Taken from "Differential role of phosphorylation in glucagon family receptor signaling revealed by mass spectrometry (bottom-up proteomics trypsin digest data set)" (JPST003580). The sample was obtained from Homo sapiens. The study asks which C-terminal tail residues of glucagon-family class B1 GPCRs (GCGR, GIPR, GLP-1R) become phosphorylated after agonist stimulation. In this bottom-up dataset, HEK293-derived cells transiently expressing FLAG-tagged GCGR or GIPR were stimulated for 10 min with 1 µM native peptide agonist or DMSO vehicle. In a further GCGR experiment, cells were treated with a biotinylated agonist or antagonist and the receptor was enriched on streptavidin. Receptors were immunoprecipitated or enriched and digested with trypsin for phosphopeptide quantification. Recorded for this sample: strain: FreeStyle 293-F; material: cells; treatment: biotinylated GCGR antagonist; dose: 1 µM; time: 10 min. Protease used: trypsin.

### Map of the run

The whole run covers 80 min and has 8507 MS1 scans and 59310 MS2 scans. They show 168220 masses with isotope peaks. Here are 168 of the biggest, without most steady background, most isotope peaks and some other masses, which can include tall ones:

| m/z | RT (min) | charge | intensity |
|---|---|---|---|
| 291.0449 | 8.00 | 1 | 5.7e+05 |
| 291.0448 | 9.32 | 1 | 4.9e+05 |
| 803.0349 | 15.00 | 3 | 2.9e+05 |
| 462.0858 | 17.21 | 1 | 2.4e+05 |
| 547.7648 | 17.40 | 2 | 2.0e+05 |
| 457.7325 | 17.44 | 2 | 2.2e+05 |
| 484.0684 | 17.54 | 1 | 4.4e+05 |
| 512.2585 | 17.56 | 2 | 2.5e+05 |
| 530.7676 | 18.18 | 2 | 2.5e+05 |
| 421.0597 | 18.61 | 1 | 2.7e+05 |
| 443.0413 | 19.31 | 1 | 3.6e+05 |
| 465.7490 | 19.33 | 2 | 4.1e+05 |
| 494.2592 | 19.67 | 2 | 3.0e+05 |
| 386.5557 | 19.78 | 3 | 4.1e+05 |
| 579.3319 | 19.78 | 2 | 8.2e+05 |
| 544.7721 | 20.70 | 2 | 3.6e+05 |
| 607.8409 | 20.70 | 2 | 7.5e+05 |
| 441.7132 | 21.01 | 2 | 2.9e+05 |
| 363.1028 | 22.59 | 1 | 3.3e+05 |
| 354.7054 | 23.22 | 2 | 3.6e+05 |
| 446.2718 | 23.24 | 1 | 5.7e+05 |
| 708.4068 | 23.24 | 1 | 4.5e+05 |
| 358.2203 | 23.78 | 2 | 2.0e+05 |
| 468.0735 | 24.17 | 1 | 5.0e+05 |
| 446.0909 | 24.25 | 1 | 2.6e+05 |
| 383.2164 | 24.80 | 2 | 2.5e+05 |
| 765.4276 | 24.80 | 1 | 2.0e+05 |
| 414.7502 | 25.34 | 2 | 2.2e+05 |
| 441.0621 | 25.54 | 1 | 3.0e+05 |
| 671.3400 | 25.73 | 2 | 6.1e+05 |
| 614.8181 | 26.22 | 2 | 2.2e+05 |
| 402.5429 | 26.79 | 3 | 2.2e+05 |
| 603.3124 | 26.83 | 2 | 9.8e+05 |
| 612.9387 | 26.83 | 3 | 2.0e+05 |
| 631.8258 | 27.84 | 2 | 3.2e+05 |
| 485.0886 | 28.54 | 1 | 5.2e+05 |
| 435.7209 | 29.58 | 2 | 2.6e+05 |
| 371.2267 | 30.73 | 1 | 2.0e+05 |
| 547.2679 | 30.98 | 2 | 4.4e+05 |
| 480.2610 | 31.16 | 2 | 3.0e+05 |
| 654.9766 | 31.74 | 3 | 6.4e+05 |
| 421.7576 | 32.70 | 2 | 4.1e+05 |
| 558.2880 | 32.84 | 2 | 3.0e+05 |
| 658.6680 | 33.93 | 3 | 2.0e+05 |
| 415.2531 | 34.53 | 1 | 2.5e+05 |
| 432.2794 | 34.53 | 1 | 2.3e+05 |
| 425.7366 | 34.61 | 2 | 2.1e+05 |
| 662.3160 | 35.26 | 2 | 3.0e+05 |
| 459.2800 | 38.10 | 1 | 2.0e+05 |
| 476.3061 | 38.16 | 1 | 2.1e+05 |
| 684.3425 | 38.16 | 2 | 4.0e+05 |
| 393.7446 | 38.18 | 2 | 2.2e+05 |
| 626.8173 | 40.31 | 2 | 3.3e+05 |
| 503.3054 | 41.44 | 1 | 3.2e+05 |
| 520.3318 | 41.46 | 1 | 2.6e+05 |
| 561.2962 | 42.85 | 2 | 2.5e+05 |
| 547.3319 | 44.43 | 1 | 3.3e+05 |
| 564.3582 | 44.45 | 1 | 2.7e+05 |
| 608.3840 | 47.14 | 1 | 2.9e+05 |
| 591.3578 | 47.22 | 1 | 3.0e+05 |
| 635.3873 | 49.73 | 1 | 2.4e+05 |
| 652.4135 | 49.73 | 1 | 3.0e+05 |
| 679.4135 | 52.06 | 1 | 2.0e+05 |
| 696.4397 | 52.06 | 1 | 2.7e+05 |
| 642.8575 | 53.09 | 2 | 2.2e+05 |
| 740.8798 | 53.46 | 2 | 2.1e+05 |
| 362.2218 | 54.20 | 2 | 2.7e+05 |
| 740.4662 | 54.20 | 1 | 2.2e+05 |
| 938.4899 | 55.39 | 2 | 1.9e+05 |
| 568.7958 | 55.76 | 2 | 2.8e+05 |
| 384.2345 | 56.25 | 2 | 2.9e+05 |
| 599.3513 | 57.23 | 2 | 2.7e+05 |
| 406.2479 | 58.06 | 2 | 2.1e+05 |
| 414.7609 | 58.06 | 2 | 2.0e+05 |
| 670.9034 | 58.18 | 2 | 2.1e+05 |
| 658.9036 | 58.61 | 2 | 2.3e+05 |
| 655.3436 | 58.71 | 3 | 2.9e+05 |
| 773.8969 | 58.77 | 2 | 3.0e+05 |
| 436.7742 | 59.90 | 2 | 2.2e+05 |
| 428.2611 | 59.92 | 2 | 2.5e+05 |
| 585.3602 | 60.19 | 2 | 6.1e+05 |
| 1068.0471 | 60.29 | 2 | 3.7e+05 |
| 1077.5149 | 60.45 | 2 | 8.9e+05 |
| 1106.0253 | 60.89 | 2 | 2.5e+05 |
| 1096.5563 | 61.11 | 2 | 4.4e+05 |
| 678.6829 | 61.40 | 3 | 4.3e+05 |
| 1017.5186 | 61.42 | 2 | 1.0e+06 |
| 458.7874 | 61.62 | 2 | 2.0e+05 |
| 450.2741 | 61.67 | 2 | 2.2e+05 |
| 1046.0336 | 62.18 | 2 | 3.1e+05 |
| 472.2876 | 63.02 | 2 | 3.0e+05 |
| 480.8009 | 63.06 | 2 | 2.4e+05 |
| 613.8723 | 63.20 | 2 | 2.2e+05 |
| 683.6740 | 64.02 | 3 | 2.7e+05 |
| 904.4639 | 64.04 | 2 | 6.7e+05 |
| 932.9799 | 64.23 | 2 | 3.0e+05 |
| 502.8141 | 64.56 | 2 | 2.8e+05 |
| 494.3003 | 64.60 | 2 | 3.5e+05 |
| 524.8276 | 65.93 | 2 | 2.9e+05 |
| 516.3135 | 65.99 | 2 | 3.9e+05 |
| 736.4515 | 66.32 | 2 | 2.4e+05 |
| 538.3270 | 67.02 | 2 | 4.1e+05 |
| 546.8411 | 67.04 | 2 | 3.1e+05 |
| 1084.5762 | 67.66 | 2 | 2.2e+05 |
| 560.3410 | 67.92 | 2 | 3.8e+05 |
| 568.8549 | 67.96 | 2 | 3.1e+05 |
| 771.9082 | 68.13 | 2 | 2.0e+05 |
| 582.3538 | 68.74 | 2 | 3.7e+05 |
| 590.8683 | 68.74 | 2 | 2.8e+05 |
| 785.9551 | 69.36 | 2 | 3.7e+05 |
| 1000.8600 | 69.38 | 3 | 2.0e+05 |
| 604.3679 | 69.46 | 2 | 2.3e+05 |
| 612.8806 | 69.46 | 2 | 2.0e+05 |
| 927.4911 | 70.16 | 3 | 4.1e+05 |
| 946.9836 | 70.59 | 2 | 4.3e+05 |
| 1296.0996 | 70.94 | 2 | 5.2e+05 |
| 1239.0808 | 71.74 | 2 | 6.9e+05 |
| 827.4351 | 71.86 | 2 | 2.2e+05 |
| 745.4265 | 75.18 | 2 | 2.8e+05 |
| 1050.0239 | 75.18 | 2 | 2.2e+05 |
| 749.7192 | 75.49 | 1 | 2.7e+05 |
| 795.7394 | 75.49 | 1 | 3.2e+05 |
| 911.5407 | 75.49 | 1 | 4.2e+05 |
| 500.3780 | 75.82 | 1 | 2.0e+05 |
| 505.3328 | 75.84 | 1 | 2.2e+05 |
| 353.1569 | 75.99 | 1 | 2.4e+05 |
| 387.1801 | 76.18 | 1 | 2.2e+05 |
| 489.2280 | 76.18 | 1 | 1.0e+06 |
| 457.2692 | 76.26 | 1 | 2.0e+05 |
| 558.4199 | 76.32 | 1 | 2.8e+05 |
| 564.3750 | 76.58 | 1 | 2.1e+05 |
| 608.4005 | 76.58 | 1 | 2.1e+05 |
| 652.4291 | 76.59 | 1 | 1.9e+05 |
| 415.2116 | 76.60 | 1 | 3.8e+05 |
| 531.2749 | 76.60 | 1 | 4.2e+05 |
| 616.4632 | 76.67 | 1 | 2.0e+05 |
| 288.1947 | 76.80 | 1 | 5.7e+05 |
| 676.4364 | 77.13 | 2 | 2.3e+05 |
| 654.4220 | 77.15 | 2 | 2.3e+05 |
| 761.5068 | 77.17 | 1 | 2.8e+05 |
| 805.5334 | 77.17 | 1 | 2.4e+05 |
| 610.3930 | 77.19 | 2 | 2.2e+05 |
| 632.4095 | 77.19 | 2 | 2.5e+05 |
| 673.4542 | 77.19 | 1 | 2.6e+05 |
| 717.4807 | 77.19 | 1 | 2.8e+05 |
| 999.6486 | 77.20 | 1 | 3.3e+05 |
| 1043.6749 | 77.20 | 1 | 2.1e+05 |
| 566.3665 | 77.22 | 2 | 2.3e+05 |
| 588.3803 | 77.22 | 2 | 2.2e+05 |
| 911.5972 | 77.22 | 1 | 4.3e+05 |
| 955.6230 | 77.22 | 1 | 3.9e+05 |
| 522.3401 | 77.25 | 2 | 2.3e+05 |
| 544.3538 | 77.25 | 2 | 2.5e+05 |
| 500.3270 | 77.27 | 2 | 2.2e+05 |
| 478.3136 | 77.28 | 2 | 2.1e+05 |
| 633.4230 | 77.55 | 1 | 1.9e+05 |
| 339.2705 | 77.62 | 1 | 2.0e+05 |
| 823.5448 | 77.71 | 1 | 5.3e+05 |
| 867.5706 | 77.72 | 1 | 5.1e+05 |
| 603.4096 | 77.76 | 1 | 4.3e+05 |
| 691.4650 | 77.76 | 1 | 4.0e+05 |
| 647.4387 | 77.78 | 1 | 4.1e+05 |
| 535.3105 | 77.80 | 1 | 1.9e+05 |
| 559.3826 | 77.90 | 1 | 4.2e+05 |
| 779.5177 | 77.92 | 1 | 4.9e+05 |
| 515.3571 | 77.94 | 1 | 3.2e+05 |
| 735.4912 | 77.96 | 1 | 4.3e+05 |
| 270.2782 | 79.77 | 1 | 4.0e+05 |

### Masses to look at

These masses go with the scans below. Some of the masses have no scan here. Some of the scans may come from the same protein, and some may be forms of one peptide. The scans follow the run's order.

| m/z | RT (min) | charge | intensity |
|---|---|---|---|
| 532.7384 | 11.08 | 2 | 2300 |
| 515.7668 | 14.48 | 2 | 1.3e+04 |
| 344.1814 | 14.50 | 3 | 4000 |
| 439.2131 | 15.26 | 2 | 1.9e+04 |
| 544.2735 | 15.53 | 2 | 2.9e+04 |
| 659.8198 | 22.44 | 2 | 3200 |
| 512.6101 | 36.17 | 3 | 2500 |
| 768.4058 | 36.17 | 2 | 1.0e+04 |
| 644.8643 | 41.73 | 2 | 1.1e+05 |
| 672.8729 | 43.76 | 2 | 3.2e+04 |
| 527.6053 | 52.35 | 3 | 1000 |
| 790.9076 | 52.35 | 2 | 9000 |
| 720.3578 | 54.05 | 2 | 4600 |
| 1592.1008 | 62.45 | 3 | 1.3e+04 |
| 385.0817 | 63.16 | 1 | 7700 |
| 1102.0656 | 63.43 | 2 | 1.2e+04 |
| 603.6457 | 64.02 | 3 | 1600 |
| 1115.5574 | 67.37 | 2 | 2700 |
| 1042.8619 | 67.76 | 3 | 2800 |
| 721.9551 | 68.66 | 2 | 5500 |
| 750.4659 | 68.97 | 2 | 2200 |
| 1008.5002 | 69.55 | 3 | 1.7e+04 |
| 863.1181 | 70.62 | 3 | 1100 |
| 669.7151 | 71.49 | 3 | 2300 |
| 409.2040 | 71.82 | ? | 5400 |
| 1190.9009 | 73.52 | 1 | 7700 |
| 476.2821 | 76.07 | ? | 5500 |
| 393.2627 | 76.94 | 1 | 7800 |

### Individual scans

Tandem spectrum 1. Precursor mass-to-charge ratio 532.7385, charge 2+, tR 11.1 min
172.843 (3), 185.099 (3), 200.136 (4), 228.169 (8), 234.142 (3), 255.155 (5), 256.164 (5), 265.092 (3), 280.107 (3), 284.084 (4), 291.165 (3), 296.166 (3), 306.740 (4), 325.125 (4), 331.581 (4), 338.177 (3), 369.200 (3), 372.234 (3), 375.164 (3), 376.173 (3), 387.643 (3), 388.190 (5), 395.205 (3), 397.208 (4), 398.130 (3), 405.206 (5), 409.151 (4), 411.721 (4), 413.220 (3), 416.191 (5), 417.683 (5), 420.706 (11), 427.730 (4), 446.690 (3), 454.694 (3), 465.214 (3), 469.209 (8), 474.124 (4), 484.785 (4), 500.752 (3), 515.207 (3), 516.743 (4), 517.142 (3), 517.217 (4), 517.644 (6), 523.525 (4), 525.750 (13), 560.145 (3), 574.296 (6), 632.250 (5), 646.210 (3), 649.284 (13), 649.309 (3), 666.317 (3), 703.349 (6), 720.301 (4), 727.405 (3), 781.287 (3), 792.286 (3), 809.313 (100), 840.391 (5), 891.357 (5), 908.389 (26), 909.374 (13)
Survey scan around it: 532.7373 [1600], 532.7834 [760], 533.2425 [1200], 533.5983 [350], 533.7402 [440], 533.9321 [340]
Assigned peaks: y2 = 234.142, y3 = 291.165, y4 = 405.206, y6 = 649.284, y7 = 809.313, y8 = 908.389, y8^2 = 454.694, b2 = 256.164, b3 = 416.191, y4-NH3 = 388.190, y5-NH3 = 517.217, y6-NH3 = 632.250, y7-NH3 = 792.286, y8-NH3 = 891.357, a2 = 228.169
Peptide: [Carbamidomethyl]-VVC[Carbamidomethyl]DENGSK
Estimated probability: 85%
Alternatives: something unlisted (15%)
Protein: Polyadenylate-binding protein 1 (PABPC1, P11940) (or a close relative)

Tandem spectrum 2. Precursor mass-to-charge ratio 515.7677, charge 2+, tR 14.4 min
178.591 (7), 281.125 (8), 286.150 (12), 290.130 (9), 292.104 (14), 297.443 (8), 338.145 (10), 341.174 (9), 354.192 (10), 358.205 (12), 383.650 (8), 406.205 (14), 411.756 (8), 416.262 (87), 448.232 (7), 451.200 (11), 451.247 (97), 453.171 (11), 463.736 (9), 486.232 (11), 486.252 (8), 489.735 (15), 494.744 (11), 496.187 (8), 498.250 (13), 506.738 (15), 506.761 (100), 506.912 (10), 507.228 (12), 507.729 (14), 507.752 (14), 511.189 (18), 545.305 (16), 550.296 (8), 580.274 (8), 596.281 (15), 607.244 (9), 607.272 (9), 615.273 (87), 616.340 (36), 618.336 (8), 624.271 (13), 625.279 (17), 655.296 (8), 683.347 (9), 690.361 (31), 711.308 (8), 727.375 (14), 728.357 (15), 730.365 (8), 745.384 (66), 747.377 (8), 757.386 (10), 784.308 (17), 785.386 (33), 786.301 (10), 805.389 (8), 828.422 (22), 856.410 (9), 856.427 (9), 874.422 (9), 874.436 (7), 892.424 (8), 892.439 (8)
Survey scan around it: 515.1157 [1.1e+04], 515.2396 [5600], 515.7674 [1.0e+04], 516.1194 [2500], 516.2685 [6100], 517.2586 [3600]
Assigned peaks: y4 = 416.262, y5 = 545.305, y6 = 616.340, y7 = 745.384, y8^2 = 451.247, b2 = 286.150, b4 = 486.232, b5 = 615.273, b6 = 728.357, b7 = 785.386, b8 = 856.410, y7-H2O = 727.375, a7 = 757.386, a8 = 828.422, parent-H2O^2 = 506.761
Peptide: EREAELGAR
Estimated probability: 99%
Protein: Polyadenylate-binding protein 1 (PABPC1, P11940) (or a close relative)

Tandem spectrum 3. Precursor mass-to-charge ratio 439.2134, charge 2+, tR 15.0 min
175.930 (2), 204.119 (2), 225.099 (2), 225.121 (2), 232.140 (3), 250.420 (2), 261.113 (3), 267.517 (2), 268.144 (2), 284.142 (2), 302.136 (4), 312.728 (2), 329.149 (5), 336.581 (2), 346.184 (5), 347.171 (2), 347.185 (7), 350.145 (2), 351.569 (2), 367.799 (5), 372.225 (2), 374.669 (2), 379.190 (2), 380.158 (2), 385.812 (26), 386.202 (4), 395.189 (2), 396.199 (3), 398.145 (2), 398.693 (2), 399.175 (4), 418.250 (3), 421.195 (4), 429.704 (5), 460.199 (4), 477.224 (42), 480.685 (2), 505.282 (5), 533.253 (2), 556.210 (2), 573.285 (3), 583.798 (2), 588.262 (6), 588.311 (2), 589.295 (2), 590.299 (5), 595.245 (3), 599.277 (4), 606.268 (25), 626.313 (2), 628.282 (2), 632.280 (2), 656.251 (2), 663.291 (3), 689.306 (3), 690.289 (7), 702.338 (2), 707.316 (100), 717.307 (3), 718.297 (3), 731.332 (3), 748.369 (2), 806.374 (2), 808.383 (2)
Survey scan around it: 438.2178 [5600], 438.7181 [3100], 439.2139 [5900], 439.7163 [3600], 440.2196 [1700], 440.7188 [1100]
Assigned peaks: y2 = 232.140, y3 = 346.184, y4 = 477.224, y5 = 606.268, y6 = 707.316, y7 = 806.374, y4-NH3 = 460.199, y5-H2O = 588.262, y6-H2O = 689.306, y6-NH3 = 690.289, b6-H2O = 628.282
Peptide: AVTEMNGR
Estimated probability: 99%
Protein: Polyadenylate-binding protein 1 (PABPC1, P11940) (or a close relative)

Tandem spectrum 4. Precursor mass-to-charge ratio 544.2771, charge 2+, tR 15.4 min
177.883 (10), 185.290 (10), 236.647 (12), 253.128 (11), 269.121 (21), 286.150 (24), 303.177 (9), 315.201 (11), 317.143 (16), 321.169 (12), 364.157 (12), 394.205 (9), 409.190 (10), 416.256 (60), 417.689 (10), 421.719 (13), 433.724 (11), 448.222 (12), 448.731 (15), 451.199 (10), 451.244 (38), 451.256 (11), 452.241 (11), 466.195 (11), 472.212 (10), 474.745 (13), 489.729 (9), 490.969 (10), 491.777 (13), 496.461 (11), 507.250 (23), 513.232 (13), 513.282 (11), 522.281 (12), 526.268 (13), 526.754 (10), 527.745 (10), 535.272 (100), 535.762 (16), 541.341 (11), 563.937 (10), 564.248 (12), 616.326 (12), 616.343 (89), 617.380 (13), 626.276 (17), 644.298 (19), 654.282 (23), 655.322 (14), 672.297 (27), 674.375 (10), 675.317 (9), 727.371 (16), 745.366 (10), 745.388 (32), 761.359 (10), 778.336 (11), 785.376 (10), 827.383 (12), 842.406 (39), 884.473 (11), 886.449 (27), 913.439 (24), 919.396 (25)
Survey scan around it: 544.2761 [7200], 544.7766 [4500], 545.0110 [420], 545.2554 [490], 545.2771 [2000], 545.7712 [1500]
Assigned peaks: none
Peptide: no peptide assigned

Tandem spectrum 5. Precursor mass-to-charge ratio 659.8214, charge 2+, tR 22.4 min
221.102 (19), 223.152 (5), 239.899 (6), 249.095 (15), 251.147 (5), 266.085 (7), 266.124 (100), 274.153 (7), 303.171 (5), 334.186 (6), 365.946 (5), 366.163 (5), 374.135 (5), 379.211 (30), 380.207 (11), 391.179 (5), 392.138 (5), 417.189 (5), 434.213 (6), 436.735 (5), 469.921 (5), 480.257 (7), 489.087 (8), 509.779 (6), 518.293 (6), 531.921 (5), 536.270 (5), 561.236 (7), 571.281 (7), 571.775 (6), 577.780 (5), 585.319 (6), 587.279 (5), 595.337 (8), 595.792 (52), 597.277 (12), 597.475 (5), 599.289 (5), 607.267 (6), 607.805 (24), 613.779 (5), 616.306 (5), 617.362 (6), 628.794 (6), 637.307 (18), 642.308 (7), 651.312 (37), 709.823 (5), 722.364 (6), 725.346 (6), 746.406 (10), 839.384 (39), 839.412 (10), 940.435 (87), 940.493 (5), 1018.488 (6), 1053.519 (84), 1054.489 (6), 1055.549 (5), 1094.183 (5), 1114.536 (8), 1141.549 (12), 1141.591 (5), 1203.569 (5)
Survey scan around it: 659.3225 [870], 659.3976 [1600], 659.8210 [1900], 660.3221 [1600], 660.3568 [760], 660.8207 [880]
Assigned peaks: y4 = 597.277, y5 = 725.346, y6 = 839.384, y7 = 940.435, y8 = 1053.519, y9^2 = 595.792, b2 = 266.124, b3 = 379.211, b4 = 480.257, b6 = 722.364, y3-NH3 = 417.189, y9-NH3^2 = 587.279, parent-NH3^2 = 651.312
Peptide: [Carbamidomethyl]-AHLTNQYMQR
Estimated probability: 80%
Alternatives: something unlisted (20%)
Protein: Polyadenylate-binding protein 1 (PABPC1, P11940) (or a close relative), if the peptide is right

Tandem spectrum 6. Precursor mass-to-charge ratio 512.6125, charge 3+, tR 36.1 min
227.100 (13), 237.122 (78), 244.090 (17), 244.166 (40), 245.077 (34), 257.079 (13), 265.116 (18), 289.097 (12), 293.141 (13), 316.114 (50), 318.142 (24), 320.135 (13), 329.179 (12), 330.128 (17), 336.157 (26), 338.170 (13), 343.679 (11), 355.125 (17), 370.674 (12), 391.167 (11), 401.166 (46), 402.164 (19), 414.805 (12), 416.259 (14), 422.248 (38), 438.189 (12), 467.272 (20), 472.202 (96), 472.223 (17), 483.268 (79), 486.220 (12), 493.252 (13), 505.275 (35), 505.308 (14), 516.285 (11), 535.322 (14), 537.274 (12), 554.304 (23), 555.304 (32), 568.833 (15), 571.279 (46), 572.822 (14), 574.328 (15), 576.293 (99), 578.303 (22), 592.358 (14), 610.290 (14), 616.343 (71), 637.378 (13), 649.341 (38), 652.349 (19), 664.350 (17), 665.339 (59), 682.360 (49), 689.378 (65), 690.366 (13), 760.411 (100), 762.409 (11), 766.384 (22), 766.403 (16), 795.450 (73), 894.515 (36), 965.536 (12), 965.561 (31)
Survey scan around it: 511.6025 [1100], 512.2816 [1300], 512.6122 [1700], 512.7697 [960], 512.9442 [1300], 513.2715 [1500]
Assigned peaks: y4 = 483.268, y5 = 554.304, y6 = 682.360, y7 = 795.450, y8 = 894.515, y9 = 965.561, y13^2 = 690.366, b3 = 401.166, b4 = 472.202, b5 = 571.279, y3-NH3 = 329.179, y5-NH3 = 537.274, y6-NH3 = 665.339, internal-DEA = 316.114
Peptide: [Carbamidomethyl]-VDEAVAVLQAHQAK
Estimated probability: 90%
Protein: Polyadenylate-binding protein 1 (PABPC1, P11940) (or a close relative)

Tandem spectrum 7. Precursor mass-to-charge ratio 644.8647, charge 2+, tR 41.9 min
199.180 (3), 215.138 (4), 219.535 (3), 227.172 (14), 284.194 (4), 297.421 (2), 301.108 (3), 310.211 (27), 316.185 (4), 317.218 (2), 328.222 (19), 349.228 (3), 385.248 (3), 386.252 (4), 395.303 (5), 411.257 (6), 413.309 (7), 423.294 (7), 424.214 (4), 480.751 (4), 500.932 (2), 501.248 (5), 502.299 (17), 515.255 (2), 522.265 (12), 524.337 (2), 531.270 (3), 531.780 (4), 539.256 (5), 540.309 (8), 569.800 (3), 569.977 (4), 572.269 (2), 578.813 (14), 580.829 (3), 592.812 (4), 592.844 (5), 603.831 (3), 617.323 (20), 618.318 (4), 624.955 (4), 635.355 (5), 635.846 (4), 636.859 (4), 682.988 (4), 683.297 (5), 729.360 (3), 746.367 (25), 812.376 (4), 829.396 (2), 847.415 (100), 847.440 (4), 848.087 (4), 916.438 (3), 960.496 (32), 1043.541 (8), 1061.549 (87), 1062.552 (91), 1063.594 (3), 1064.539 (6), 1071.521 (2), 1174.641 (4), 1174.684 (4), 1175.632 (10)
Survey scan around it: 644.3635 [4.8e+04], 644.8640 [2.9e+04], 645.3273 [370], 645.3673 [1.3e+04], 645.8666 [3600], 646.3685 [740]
Assigned peaks: y6 = 618.318, y7 = 746.367, y8 = 847.415, y8^2 = 424.214, y9 = 960.496, y9^2 = 480.751, y10 = 1061.549, y10^2 = 531.270, y11 = 1174.641, b2 = 227.172, b3 = 328.222, y7-NH3 = 729.360, y8-H2O = 829.396, y10-H2O = 1043.541, y10-H2O^2 = 522.265, y11-H2O^2 = 578.813, b3-H2O = 310.211, b4-H2O = 423.294, b5-H2O = 524.337, a2 = 199.180, parent-H2O^2 = 635.355, parent-NH3^2 = 635.846, internal-LT = 215.138, internal-TLT = 316.185, y10+i = 1062.552
Peptide: LLTLTQSAQGQK at M+1
Estimated probability: 45%
Alternatives: LLTTLQSAQGQK at M+1 (20%); something unlisted (35%)
These differ by one swap of neighbours.

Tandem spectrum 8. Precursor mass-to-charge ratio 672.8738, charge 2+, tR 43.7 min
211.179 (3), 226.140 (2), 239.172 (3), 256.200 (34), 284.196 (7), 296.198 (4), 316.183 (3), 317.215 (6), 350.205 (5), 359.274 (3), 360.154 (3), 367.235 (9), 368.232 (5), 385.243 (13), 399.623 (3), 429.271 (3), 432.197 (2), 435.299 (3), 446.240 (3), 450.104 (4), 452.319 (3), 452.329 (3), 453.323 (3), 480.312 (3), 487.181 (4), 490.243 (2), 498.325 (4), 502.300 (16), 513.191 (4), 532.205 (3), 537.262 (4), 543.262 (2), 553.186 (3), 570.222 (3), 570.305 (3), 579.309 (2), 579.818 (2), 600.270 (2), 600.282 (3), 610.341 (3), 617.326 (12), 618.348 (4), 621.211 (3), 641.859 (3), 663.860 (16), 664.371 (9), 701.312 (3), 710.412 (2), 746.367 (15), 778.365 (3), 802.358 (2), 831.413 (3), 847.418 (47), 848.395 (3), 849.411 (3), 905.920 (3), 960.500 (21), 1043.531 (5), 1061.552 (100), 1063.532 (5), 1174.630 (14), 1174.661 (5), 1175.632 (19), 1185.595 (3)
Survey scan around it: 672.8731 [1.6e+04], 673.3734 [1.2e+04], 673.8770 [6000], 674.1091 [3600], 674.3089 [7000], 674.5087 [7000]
Assigned peaks: y7 = 746.367, y8 = 847.418, y9 = 960.500, y10 = 1061.552, y11 = 1174.630, b2 = 284.196, b3 = 385.243, b4 = 498.325, y10-H2O = 1043.531, y11-NH3^2 = 579.309, b3-H2O = 367.235, b4-H2O = 480.312, b6-NH3 = 710.412, a2 = 256.200, parent-H2O^2 = 663.860, internal-TLT = 316.183, y11+i = 1175.632
Peptide: [Carbamidomethyl]-LLTLTQSAQGQK
Estimated probability: 25%
Alternatives: something unlisted (75%)

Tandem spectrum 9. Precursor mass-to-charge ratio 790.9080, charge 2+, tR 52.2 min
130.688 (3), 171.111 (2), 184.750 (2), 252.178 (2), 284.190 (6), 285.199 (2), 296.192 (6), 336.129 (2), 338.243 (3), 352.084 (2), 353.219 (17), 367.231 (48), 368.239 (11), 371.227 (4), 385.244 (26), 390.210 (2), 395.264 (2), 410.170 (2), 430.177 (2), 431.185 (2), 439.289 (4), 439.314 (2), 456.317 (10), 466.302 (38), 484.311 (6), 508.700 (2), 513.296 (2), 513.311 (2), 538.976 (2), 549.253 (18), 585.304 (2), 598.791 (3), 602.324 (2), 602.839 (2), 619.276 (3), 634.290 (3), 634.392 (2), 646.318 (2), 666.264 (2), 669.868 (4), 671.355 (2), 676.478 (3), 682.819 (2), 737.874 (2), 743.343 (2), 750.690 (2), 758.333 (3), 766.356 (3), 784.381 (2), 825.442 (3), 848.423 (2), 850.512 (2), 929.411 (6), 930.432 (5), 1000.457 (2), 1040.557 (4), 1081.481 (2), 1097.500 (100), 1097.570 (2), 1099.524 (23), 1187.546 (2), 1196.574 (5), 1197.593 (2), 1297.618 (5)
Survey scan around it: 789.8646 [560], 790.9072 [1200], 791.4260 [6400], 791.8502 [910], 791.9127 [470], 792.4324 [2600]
Assigned peaks: y3 = 390.210, y5 = 619.276, y6 = 766.356, y7 = 929.411, y8 = 1000.457, y9 = 1097.500, y9^2 = 549.253, y10 = 1196.574, y10^2 = 598.791, y11 = 1297.618, b2 = 171.111, b4 = 385.244, b5 = 484.311, b4-H2O = 367.231, b5-H2O = 466.302, b7-H2O = 634.392, a5 = 456.317
Peptide: AVITVPAYFNDSQR
Estimated probability: 99%
Protein: Heat shock 70 kDa protein 1A (HSPA1A, P0DMV8) (or a close relative)

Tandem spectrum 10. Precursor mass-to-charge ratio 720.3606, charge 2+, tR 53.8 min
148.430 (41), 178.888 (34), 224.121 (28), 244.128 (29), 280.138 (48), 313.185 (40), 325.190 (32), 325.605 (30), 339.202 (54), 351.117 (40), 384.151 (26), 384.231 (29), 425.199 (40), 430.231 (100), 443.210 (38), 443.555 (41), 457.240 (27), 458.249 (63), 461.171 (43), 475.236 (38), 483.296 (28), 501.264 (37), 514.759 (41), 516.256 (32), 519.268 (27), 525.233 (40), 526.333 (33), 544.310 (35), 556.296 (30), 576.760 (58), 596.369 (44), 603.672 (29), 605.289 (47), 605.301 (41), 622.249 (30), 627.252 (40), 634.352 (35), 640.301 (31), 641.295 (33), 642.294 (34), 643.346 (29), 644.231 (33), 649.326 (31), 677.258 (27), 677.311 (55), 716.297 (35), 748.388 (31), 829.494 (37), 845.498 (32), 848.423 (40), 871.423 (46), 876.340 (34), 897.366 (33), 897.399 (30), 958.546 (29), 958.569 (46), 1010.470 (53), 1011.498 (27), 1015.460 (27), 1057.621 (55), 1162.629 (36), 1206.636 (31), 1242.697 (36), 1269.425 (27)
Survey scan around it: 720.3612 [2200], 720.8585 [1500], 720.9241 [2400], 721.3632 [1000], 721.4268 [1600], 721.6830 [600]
Assigned peaks: y4 = 430.231, b4 = 443.210, b6 = 677.311, b9 = 1010.470, b4-H2O = 425.199
Peptide: EIAEAYLGYPVTN
Estimated probability: 25%
Alternatives: something unlisted (75%)
Protein: Heat shock 70 kDa protein 1A (HSPA1A, P0DMV8), if the peptide is right

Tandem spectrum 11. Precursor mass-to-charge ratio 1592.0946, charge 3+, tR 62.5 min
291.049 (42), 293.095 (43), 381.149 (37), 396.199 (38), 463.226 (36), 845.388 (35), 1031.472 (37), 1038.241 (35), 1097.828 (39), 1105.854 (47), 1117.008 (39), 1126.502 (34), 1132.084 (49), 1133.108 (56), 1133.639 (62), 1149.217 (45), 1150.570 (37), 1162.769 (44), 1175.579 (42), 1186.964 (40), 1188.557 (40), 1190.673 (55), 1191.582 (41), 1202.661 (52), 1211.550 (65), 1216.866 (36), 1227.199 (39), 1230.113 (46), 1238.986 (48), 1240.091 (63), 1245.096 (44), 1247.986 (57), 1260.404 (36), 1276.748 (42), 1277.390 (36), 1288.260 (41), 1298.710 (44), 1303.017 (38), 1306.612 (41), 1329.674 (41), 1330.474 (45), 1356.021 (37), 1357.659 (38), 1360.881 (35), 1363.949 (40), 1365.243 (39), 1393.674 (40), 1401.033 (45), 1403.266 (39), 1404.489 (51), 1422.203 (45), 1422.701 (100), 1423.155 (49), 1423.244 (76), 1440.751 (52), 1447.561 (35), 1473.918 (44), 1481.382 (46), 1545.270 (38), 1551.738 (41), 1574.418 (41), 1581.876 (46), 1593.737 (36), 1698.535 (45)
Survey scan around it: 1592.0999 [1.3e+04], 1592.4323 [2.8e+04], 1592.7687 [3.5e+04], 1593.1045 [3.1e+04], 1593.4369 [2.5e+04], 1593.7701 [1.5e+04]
Assigned peaks: none
Peptide: unidentified

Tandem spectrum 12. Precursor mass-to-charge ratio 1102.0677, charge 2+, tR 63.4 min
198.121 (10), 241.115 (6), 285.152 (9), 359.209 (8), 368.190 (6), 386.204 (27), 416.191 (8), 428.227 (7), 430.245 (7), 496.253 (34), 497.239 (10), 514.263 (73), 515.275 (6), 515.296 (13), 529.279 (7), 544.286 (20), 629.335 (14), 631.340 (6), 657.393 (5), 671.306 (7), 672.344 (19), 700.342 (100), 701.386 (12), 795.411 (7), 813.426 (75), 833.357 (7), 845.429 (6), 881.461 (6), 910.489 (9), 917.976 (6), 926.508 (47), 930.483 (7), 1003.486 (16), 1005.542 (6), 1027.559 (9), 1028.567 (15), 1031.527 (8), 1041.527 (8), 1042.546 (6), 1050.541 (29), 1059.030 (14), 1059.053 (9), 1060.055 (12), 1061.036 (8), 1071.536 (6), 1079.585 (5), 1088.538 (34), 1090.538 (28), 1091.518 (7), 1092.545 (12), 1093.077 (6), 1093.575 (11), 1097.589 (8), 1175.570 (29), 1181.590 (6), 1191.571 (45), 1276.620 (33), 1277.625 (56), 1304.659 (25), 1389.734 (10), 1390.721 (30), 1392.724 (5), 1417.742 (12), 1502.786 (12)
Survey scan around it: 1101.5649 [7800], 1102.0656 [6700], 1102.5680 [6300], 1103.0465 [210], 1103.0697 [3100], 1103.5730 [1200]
Assigned peaks: y8 = 1050.541, b3 = 285.152, b4 = 416.191, b5 = 529.279, b7 = 813.426, b8 = 910.489, y10-NH3 = 1276.620, b7-H2O = 795.411
Peptide: [Carbamidomethyl]-VAGMLQRPDQLDKVEQYR
Estimated probability: 40%
Alternatives: something unlisted (60%)
Protein: Exocyst complex component 3 (EXOC3, O60645), if the peptide is right

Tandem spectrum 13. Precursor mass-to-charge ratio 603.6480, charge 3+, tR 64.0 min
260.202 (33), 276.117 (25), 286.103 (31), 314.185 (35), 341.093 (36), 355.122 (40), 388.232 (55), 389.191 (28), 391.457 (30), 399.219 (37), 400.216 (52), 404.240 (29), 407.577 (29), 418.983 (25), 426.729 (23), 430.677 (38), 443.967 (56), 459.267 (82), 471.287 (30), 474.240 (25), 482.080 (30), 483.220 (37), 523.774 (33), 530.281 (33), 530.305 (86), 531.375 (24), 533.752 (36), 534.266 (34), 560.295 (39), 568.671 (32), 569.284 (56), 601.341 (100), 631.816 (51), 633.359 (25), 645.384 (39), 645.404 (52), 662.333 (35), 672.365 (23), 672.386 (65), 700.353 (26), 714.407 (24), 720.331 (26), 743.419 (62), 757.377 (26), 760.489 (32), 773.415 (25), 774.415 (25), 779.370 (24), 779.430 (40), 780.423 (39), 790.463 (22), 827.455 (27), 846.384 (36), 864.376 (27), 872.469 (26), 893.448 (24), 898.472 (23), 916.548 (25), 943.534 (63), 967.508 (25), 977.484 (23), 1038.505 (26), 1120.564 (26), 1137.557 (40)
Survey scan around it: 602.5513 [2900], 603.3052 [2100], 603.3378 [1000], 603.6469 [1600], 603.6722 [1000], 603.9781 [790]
Assigned peaks: y4 = 388.232, y5 = 459.267, y6 = 530.305, y7 = 601.341, y8 = 672.386, y9 = 743.419, b12 = 1137.557, y10-NH3^2 = 399.219, b7-H2O = 720.331, b10-H2O = 977.484
Peptide: FSFPGTTGSLAAAAAAAAAR
Estimated probability: 90%
Protein: Transcription factor GATA-4 (GATA4, P43694)

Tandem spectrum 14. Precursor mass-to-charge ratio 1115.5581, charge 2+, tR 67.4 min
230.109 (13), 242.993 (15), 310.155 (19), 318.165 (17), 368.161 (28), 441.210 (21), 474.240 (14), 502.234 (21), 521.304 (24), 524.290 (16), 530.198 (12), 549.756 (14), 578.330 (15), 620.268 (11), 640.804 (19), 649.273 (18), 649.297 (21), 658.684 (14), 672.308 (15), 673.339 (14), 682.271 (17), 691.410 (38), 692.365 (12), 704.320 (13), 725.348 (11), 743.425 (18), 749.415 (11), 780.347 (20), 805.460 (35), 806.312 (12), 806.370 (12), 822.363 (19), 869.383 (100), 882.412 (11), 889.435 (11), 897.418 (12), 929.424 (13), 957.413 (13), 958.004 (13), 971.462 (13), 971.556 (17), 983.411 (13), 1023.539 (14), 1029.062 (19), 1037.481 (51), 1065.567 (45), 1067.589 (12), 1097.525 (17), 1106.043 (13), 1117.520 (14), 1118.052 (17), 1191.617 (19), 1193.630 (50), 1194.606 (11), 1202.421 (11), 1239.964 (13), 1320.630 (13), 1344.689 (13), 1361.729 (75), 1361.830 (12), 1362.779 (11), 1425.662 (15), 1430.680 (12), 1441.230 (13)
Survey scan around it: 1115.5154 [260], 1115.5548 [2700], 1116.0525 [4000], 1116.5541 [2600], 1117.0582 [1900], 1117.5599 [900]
Assigned peaks: y3 = 368.161, y8 = 869.383, y10 = 1037.481, y13 = 1425.662, b6 = 578.330, b7 = 691.410, b8 = 805.460, b10 = 1065.567, b11 = 1193.630, b13 = 1361.729, b13-NH3 = 1344.689, internal-PNPVI = 521.304, internal-PPSGYF = 649.297
Peptide: AVPNPVINPYQPAPPSGYFMA
Estimated probability: 90%
Protein: Polyadenylate-binding protein 1 (PABPC1, P11940)

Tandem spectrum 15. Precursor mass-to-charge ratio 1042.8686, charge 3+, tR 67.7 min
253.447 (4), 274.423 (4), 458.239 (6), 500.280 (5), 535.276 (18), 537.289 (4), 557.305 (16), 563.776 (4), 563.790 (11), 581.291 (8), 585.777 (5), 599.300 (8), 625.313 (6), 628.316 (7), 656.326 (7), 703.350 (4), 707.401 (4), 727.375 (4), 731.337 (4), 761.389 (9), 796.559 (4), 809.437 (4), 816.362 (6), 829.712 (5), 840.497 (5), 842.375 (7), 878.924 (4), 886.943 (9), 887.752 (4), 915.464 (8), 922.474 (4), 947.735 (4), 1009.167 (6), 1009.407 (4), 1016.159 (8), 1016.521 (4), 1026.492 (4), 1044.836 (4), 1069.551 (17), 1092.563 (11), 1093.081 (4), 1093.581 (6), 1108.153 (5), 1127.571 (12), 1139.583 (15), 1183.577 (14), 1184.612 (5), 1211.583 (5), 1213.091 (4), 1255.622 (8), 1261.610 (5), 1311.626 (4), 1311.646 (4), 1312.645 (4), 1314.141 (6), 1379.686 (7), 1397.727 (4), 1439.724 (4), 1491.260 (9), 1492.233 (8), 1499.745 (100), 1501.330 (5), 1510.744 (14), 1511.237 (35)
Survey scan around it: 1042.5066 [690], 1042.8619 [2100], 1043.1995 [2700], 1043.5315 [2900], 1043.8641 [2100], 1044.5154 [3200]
Assigned peaks: y6 = 557.305, y8 = 761.389, y10 = 915.464, y10^2 = 458.239, y12 = 1069.551, y12^2 = 535.276, y13^2 = 563.790, y14 = 1183.577, y16 = 1311.646, y16^2 = 656.326, y17 = 1439.724, y20^2 = 886.943, y31^2 = 1499.745, b4 = 500.280, b27^2 = 1314.141, y16+i = 1312.645
Peptide: KELEQVCNPIISGLYQGAGGPGPGGFGAQGPK
Estimated probability: 90%
Protein: Heat shock 70 kDa protein 1A (HSPA1A, P0DMV8)

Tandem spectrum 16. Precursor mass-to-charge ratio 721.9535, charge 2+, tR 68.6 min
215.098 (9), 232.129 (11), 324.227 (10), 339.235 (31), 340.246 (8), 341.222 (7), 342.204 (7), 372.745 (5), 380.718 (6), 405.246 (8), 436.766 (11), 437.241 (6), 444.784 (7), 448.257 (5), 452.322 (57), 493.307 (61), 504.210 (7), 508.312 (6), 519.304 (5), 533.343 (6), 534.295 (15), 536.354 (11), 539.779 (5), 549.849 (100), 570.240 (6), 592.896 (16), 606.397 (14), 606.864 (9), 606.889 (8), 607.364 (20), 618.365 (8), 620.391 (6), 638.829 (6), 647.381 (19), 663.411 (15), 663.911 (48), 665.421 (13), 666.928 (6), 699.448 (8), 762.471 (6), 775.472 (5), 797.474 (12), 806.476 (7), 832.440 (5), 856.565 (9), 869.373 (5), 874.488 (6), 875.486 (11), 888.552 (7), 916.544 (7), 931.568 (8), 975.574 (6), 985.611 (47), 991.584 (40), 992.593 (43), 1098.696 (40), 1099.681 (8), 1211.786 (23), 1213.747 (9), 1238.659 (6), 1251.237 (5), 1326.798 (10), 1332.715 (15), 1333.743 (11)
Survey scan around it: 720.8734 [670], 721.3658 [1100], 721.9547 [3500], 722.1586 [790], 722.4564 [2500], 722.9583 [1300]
Assigned peaks: y2 = 232.129, y7 = 797.474, y9 = 991.584, y12^2 = 665.421, b3 = 324.227, b4 = 452.322, b8 = 856.565, b9 = 985.611, b9^2 = 493.307, b10 = 1098.696, b10^2 = 549.849, b11 = 1211.786, b11^2 = 606.397, b12^2 = 663.411, y2-NH3 = 215.098, internal-PPLE = 437.241, internal-PLKPP = 533.343, internal-PPPLE = 534.295, y9+i = 992.593
Peptide: IPLKPPPLELLNV
Estimated probability: 99%
Protein: Nucleoporin NUP42 (NUP42, O15504)

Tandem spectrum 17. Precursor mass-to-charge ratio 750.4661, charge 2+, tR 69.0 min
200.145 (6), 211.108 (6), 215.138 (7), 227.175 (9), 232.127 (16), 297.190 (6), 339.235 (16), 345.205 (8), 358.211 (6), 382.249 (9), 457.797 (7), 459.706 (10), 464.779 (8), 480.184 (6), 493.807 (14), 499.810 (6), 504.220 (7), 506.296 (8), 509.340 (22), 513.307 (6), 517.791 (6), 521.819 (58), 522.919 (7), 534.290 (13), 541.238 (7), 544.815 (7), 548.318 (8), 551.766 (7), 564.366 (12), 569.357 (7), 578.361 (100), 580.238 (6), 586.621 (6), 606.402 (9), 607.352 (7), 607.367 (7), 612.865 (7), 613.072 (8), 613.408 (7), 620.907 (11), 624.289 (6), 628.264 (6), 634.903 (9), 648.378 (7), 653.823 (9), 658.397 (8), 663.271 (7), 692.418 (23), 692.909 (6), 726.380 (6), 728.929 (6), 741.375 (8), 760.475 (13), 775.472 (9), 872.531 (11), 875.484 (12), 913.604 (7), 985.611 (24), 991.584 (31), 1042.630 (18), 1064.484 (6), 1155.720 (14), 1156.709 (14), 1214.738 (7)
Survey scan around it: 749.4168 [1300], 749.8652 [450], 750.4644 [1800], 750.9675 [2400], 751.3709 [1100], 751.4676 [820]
Against scan 16, the neutral mass is about 57.03 Da heavier. Recurring here: scan 16's y2 and y9. Moved by the same mass, divided by the ion's charge: scan 16's b4 to 509.340, b8 to 913.604, b9 to 1042.630, b9^2 to 521.819, b10 to 1155.720.
Assigned peaks: y2 = 232.127, y9 = 991.584, b4 = 509.340, b5 = 606.402, b8 = 913.604, b9 = 1042.630, b9^2 = 521.819, b10 = 1155.720, b10^2 = 578.361, b11^2 = 634.903, y11-H2O = 1214.738, b9-NH3^2 = 513.307, b10-H2O^2 = 569.357, internal-LL = 227.175, internal-PPPLE = 534.290
Peptide: [Carbamidomethyl]-IPLKPPPLELLNV
Estimated probability: 55%
Alternatives: something unlisted (45%)
Protein: Nucleoporin NUP42 (NUP42, O15504), if the peptide is right

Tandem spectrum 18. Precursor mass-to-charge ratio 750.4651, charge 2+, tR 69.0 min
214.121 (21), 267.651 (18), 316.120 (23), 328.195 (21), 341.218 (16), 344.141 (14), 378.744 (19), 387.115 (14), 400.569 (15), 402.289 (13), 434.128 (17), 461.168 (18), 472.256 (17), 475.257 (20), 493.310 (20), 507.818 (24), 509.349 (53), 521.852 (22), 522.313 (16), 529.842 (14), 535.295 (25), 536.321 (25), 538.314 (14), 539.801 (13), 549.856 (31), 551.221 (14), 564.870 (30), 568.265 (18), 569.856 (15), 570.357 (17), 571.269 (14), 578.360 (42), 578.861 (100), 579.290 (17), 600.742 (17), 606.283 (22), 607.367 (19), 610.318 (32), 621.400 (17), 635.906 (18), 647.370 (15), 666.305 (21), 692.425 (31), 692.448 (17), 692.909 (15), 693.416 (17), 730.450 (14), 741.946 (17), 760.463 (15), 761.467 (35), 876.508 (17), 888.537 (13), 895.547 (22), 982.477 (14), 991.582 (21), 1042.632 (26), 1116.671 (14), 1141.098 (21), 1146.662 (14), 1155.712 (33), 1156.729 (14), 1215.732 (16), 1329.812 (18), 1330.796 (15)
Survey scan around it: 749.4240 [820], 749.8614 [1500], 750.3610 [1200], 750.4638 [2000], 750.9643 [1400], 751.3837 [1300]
Assigned peaks: y9 = 991.582, y12 = 1329.812, b4 = 509.349, b9 = 1042.632, b10 = 1155.712, b10^2 = 578.360, y11-NH3 = 1215.732, parent-NH3^2 = 741.946
Peptide: [Carbamidomethyl]-IPLKPPPLELLNV
Estimated probability: 40%
Alternatives: something unlisted (60%)
Protein: Nucleoporin NUP42 (NUP42, O15504), if the peptide is right

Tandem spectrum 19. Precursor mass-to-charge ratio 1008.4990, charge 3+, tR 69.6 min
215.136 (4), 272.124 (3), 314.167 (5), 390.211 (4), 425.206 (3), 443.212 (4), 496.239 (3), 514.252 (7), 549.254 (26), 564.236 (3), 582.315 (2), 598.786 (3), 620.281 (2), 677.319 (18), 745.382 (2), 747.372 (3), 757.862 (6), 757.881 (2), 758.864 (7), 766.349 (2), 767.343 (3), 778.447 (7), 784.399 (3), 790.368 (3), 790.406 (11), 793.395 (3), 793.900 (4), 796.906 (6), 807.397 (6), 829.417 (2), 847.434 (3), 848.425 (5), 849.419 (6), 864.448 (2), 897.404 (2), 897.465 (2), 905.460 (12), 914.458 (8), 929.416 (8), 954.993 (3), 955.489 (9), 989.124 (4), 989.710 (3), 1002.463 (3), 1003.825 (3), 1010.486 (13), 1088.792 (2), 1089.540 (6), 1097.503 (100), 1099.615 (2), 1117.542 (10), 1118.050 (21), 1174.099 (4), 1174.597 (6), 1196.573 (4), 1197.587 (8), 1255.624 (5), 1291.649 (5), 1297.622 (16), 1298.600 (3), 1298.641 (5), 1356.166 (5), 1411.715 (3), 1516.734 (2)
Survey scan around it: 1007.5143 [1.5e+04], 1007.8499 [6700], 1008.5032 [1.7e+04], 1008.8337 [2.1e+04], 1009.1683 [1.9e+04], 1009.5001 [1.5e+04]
Assigned peaks: none
Peptide: no reliable match

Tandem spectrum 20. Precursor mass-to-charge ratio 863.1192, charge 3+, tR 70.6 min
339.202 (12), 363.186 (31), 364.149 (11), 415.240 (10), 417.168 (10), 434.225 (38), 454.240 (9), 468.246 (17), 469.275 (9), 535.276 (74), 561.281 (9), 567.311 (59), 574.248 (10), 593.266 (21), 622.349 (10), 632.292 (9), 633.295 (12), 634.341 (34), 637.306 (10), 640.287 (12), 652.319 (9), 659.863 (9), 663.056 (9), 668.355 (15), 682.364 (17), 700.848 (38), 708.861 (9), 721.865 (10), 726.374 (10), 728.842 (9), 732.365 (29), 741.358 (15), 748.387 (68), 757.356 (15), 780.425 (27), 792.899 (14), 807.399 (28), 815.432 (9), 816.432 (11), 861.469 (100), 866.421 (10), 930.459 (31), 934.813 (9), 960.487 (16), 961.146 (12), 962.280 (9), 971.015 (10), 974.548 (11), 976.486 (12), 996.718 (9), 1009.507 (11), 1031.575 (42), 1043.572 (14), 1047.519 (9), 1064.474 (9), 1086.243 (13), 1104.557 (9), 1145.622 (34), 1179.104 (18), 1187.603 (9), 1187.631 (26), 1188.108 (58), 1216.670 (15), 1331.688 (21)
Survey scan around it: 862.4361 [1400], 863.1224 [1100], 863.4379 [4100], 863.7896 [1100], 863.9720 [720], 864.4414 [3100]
Assigned peaks: y3 = 363.186, y4 = 434.225, y5 = 535.276, y6 = 634.341, y7 = 748.387, y8 = 861.469, y9 = 974.548, y10 = 1031.575, y11 = 1145.622, y12 = 1216.670, y13 = 1331.688, y22^2 = 1187.603, b7 = 780.425, y19-H2O^2 = 1009.507, y22-NH3^2 = 1179.104, internal-PQI = 339.202, internal-TFD = 364.149, internal-PQIE = 468.246, internal-PQIEV = 567.311
Peptide: [Carbamidomethyl]-GVPQIEVTFDIDANGILNVTATDK
Estimated probability: 25%
Alternatives: GVPQIE[Carbamidomethyl]VTFDIDANGILNVTATDK (10%); something unlisted (65%)
The peaks do not settle the modification site.
Protein: Heat shock 70 kDa protein 1A (HSPA1A, P0DMV8) (or a close relative), if the peptide is right

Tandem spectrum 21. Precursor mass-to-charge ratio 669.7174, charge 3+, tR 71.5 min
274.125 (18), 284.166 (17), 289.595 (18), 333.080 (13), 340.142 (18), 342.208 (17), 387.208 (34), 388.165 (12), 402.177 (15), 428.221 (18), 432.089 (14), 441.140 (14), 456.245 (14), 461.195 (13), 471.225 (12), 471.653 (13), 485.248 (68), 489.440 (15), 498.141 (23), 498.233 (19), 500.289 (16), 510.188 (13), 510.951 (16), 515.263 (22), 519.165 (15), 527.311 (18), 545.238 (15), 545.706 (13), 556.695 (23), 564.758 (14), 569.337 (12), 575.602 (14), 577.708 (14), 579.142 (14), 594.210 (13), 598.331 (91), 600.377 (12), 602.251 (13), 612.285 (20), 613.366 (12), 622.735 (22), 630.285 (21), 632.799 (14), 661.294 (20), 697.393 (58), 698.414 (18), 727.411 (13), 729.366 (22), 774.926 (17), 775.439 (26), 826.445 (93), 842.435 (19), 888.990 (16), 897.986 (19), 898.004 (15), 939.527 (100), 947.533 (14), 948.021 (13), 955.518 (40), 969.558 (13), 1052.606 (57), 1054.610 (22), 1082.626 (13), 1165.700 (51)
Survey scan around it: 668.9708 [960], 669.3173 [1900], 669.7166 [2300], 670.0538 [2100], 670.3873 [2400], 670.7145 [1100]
Assigned peaks: y2 = 284.166, y4 = 428.221, y5 = 485.248, y6 = 598.331, y7 = 697.393, y8 = 826.445, y9 = 939.527, y10 = 1052.606, y11 = 1165.700, y16^2 = 897.986, y17^2 = 947.533, b3 = 342.208, b5 = 569.337, b6 = 729.366, b7 = 842.435, b8 = 955.518, y14-H2O^2 = 774.926, y14-NH3^2 = 775.439, y16-H2O^2 = 888.990, internal-C[Carbamidomethyl]L = 274.125, internal-C[Carbamidomethyl]LL = 387.208, internal-VQC[Carbamidomethyl] = 388.165, internal-VEVQ = 456.245, internal-C[Carbamidomethyl]LLL = 500.289, internal-QC[Carbamidomethyl]LL = 515.263
Peptide: LVEVQC[Carbamidomethyl]LLLLEVLGGSHK
Estimated probability: 99%
Protein: Stalled ribosome sensor GCN1 (GCN1, Q92616)

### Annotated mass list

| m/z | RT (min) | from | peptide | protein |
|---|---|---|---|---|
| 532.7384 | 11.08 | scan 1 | [Carbamidomethyl]-VVC[Carbamidomethyl]DENGSK | PABPC1 (or a close relative) |
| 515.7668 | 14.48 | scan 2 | EREAELGAR | PABPC1 (or a close relative) |
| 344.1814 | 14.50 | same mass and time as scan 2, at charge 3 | EREAELGAR | PABPC1 (or a close relative) |
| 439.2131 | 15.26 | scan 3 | AVTEMNGR | PABPC1 (or a close relative) |
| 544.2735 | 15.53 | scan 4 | no label | - |
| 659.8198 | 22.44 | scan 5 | [Carbamidomethyl]-AHLTNQYMQR (uncertain) | PABPC1 (or a close relative), if the peptide is right |
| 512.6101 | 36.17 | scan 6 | [Carbamidomethyl]-VDEAVAVLQAHQAK | PABPC1 (or a close relative) |
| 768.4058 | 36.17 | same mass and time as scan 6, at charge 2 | [Carbamidomethyl]-VDEAVAVLQAHQAK | PABPC1 (or a close relative) |
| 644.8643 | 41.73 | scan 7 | LLTLTQSAQGQK at M+1 (only a guess) | - |
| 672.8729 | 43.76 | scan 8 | [Carbamidomethyl]-LLTLTQSAQGQK (only a guess) | - |
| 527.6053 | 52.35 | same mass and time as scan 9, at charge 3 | AVITVPAYFNDSQR | HSPA1A (or a close relative) |
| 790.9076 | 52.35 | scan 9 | AVITVPAYFNDSQR | HSPA1A (or a close relative) |
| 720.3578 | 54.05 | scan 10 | EIAEAYLGYPVTN (only a guess) | HSPA1A, if the peptide is right |
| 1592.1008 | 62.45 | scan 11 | no label | - |
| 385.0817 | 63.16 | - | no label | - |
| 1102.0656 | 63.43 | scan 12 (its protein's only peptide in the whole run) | [Carbamidomethyl]-VAGMLQRPDQLDKVEQYR (only a guess) | EXOC3, if the peptide is right (rests on one peptide) |
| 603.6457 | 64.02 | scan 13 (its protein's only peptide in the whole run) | FSFPGTTGSLAAAAAAAAAR | GATA4 (rests on one peptide) |
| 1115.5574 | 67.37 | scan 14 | AVPNPVINPYQPAPPSGYFMA | PABPC1 |
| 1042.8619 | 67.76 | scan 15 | KELEQVCNPIISGLYQGAGGPGPGGFGAQGPK | HSPA1A |
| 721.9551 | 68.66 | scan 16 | IPLKPPPLELLNV | NUP42 |
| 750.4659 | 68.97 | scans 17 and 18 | [Carbamidomethyl]-IPLKPPPLELLNV (uncertain) | NUP42, if the peptide is right |
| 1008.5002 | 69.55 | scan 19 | no label | - |
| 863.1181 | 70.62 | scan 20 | [Carbamidomethyl]-GVPQIEVTFDIDANGILNVTATDK (only a guess) | HSPA1A (or a close relative), if the peptide is right |
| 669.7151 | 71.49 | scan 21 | LVEVQC[Carbamidomethyl]LLLLEVLGGSHK | GCN1 |
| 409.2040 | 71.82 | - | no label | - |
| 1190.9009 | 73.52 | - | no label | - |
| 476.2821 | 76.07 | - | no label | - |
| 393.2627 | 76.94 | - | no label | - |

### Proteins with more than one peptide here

- Scans 1, 2, 3, 6 and 14: 5 peptides of Polyadenylate-binding protein 1 (PABPC1, P11940). These scans cover residues 130-138, 178-186, 349-356, 391-411 and 607-620 of its 636 residues. 4 of the peptides could also come from a close relative. Scan 5 may belong here too.
- Scans 9 and 15: 2 peptides of Heat shock 70 kDa protein 1A (HSPA1A, P0DMV8). These scans cover residues 142-155 and 597-628 of its 641 residues. 1 of the peptides could also come from a close relative. Scans 10 and 20 may belong here too.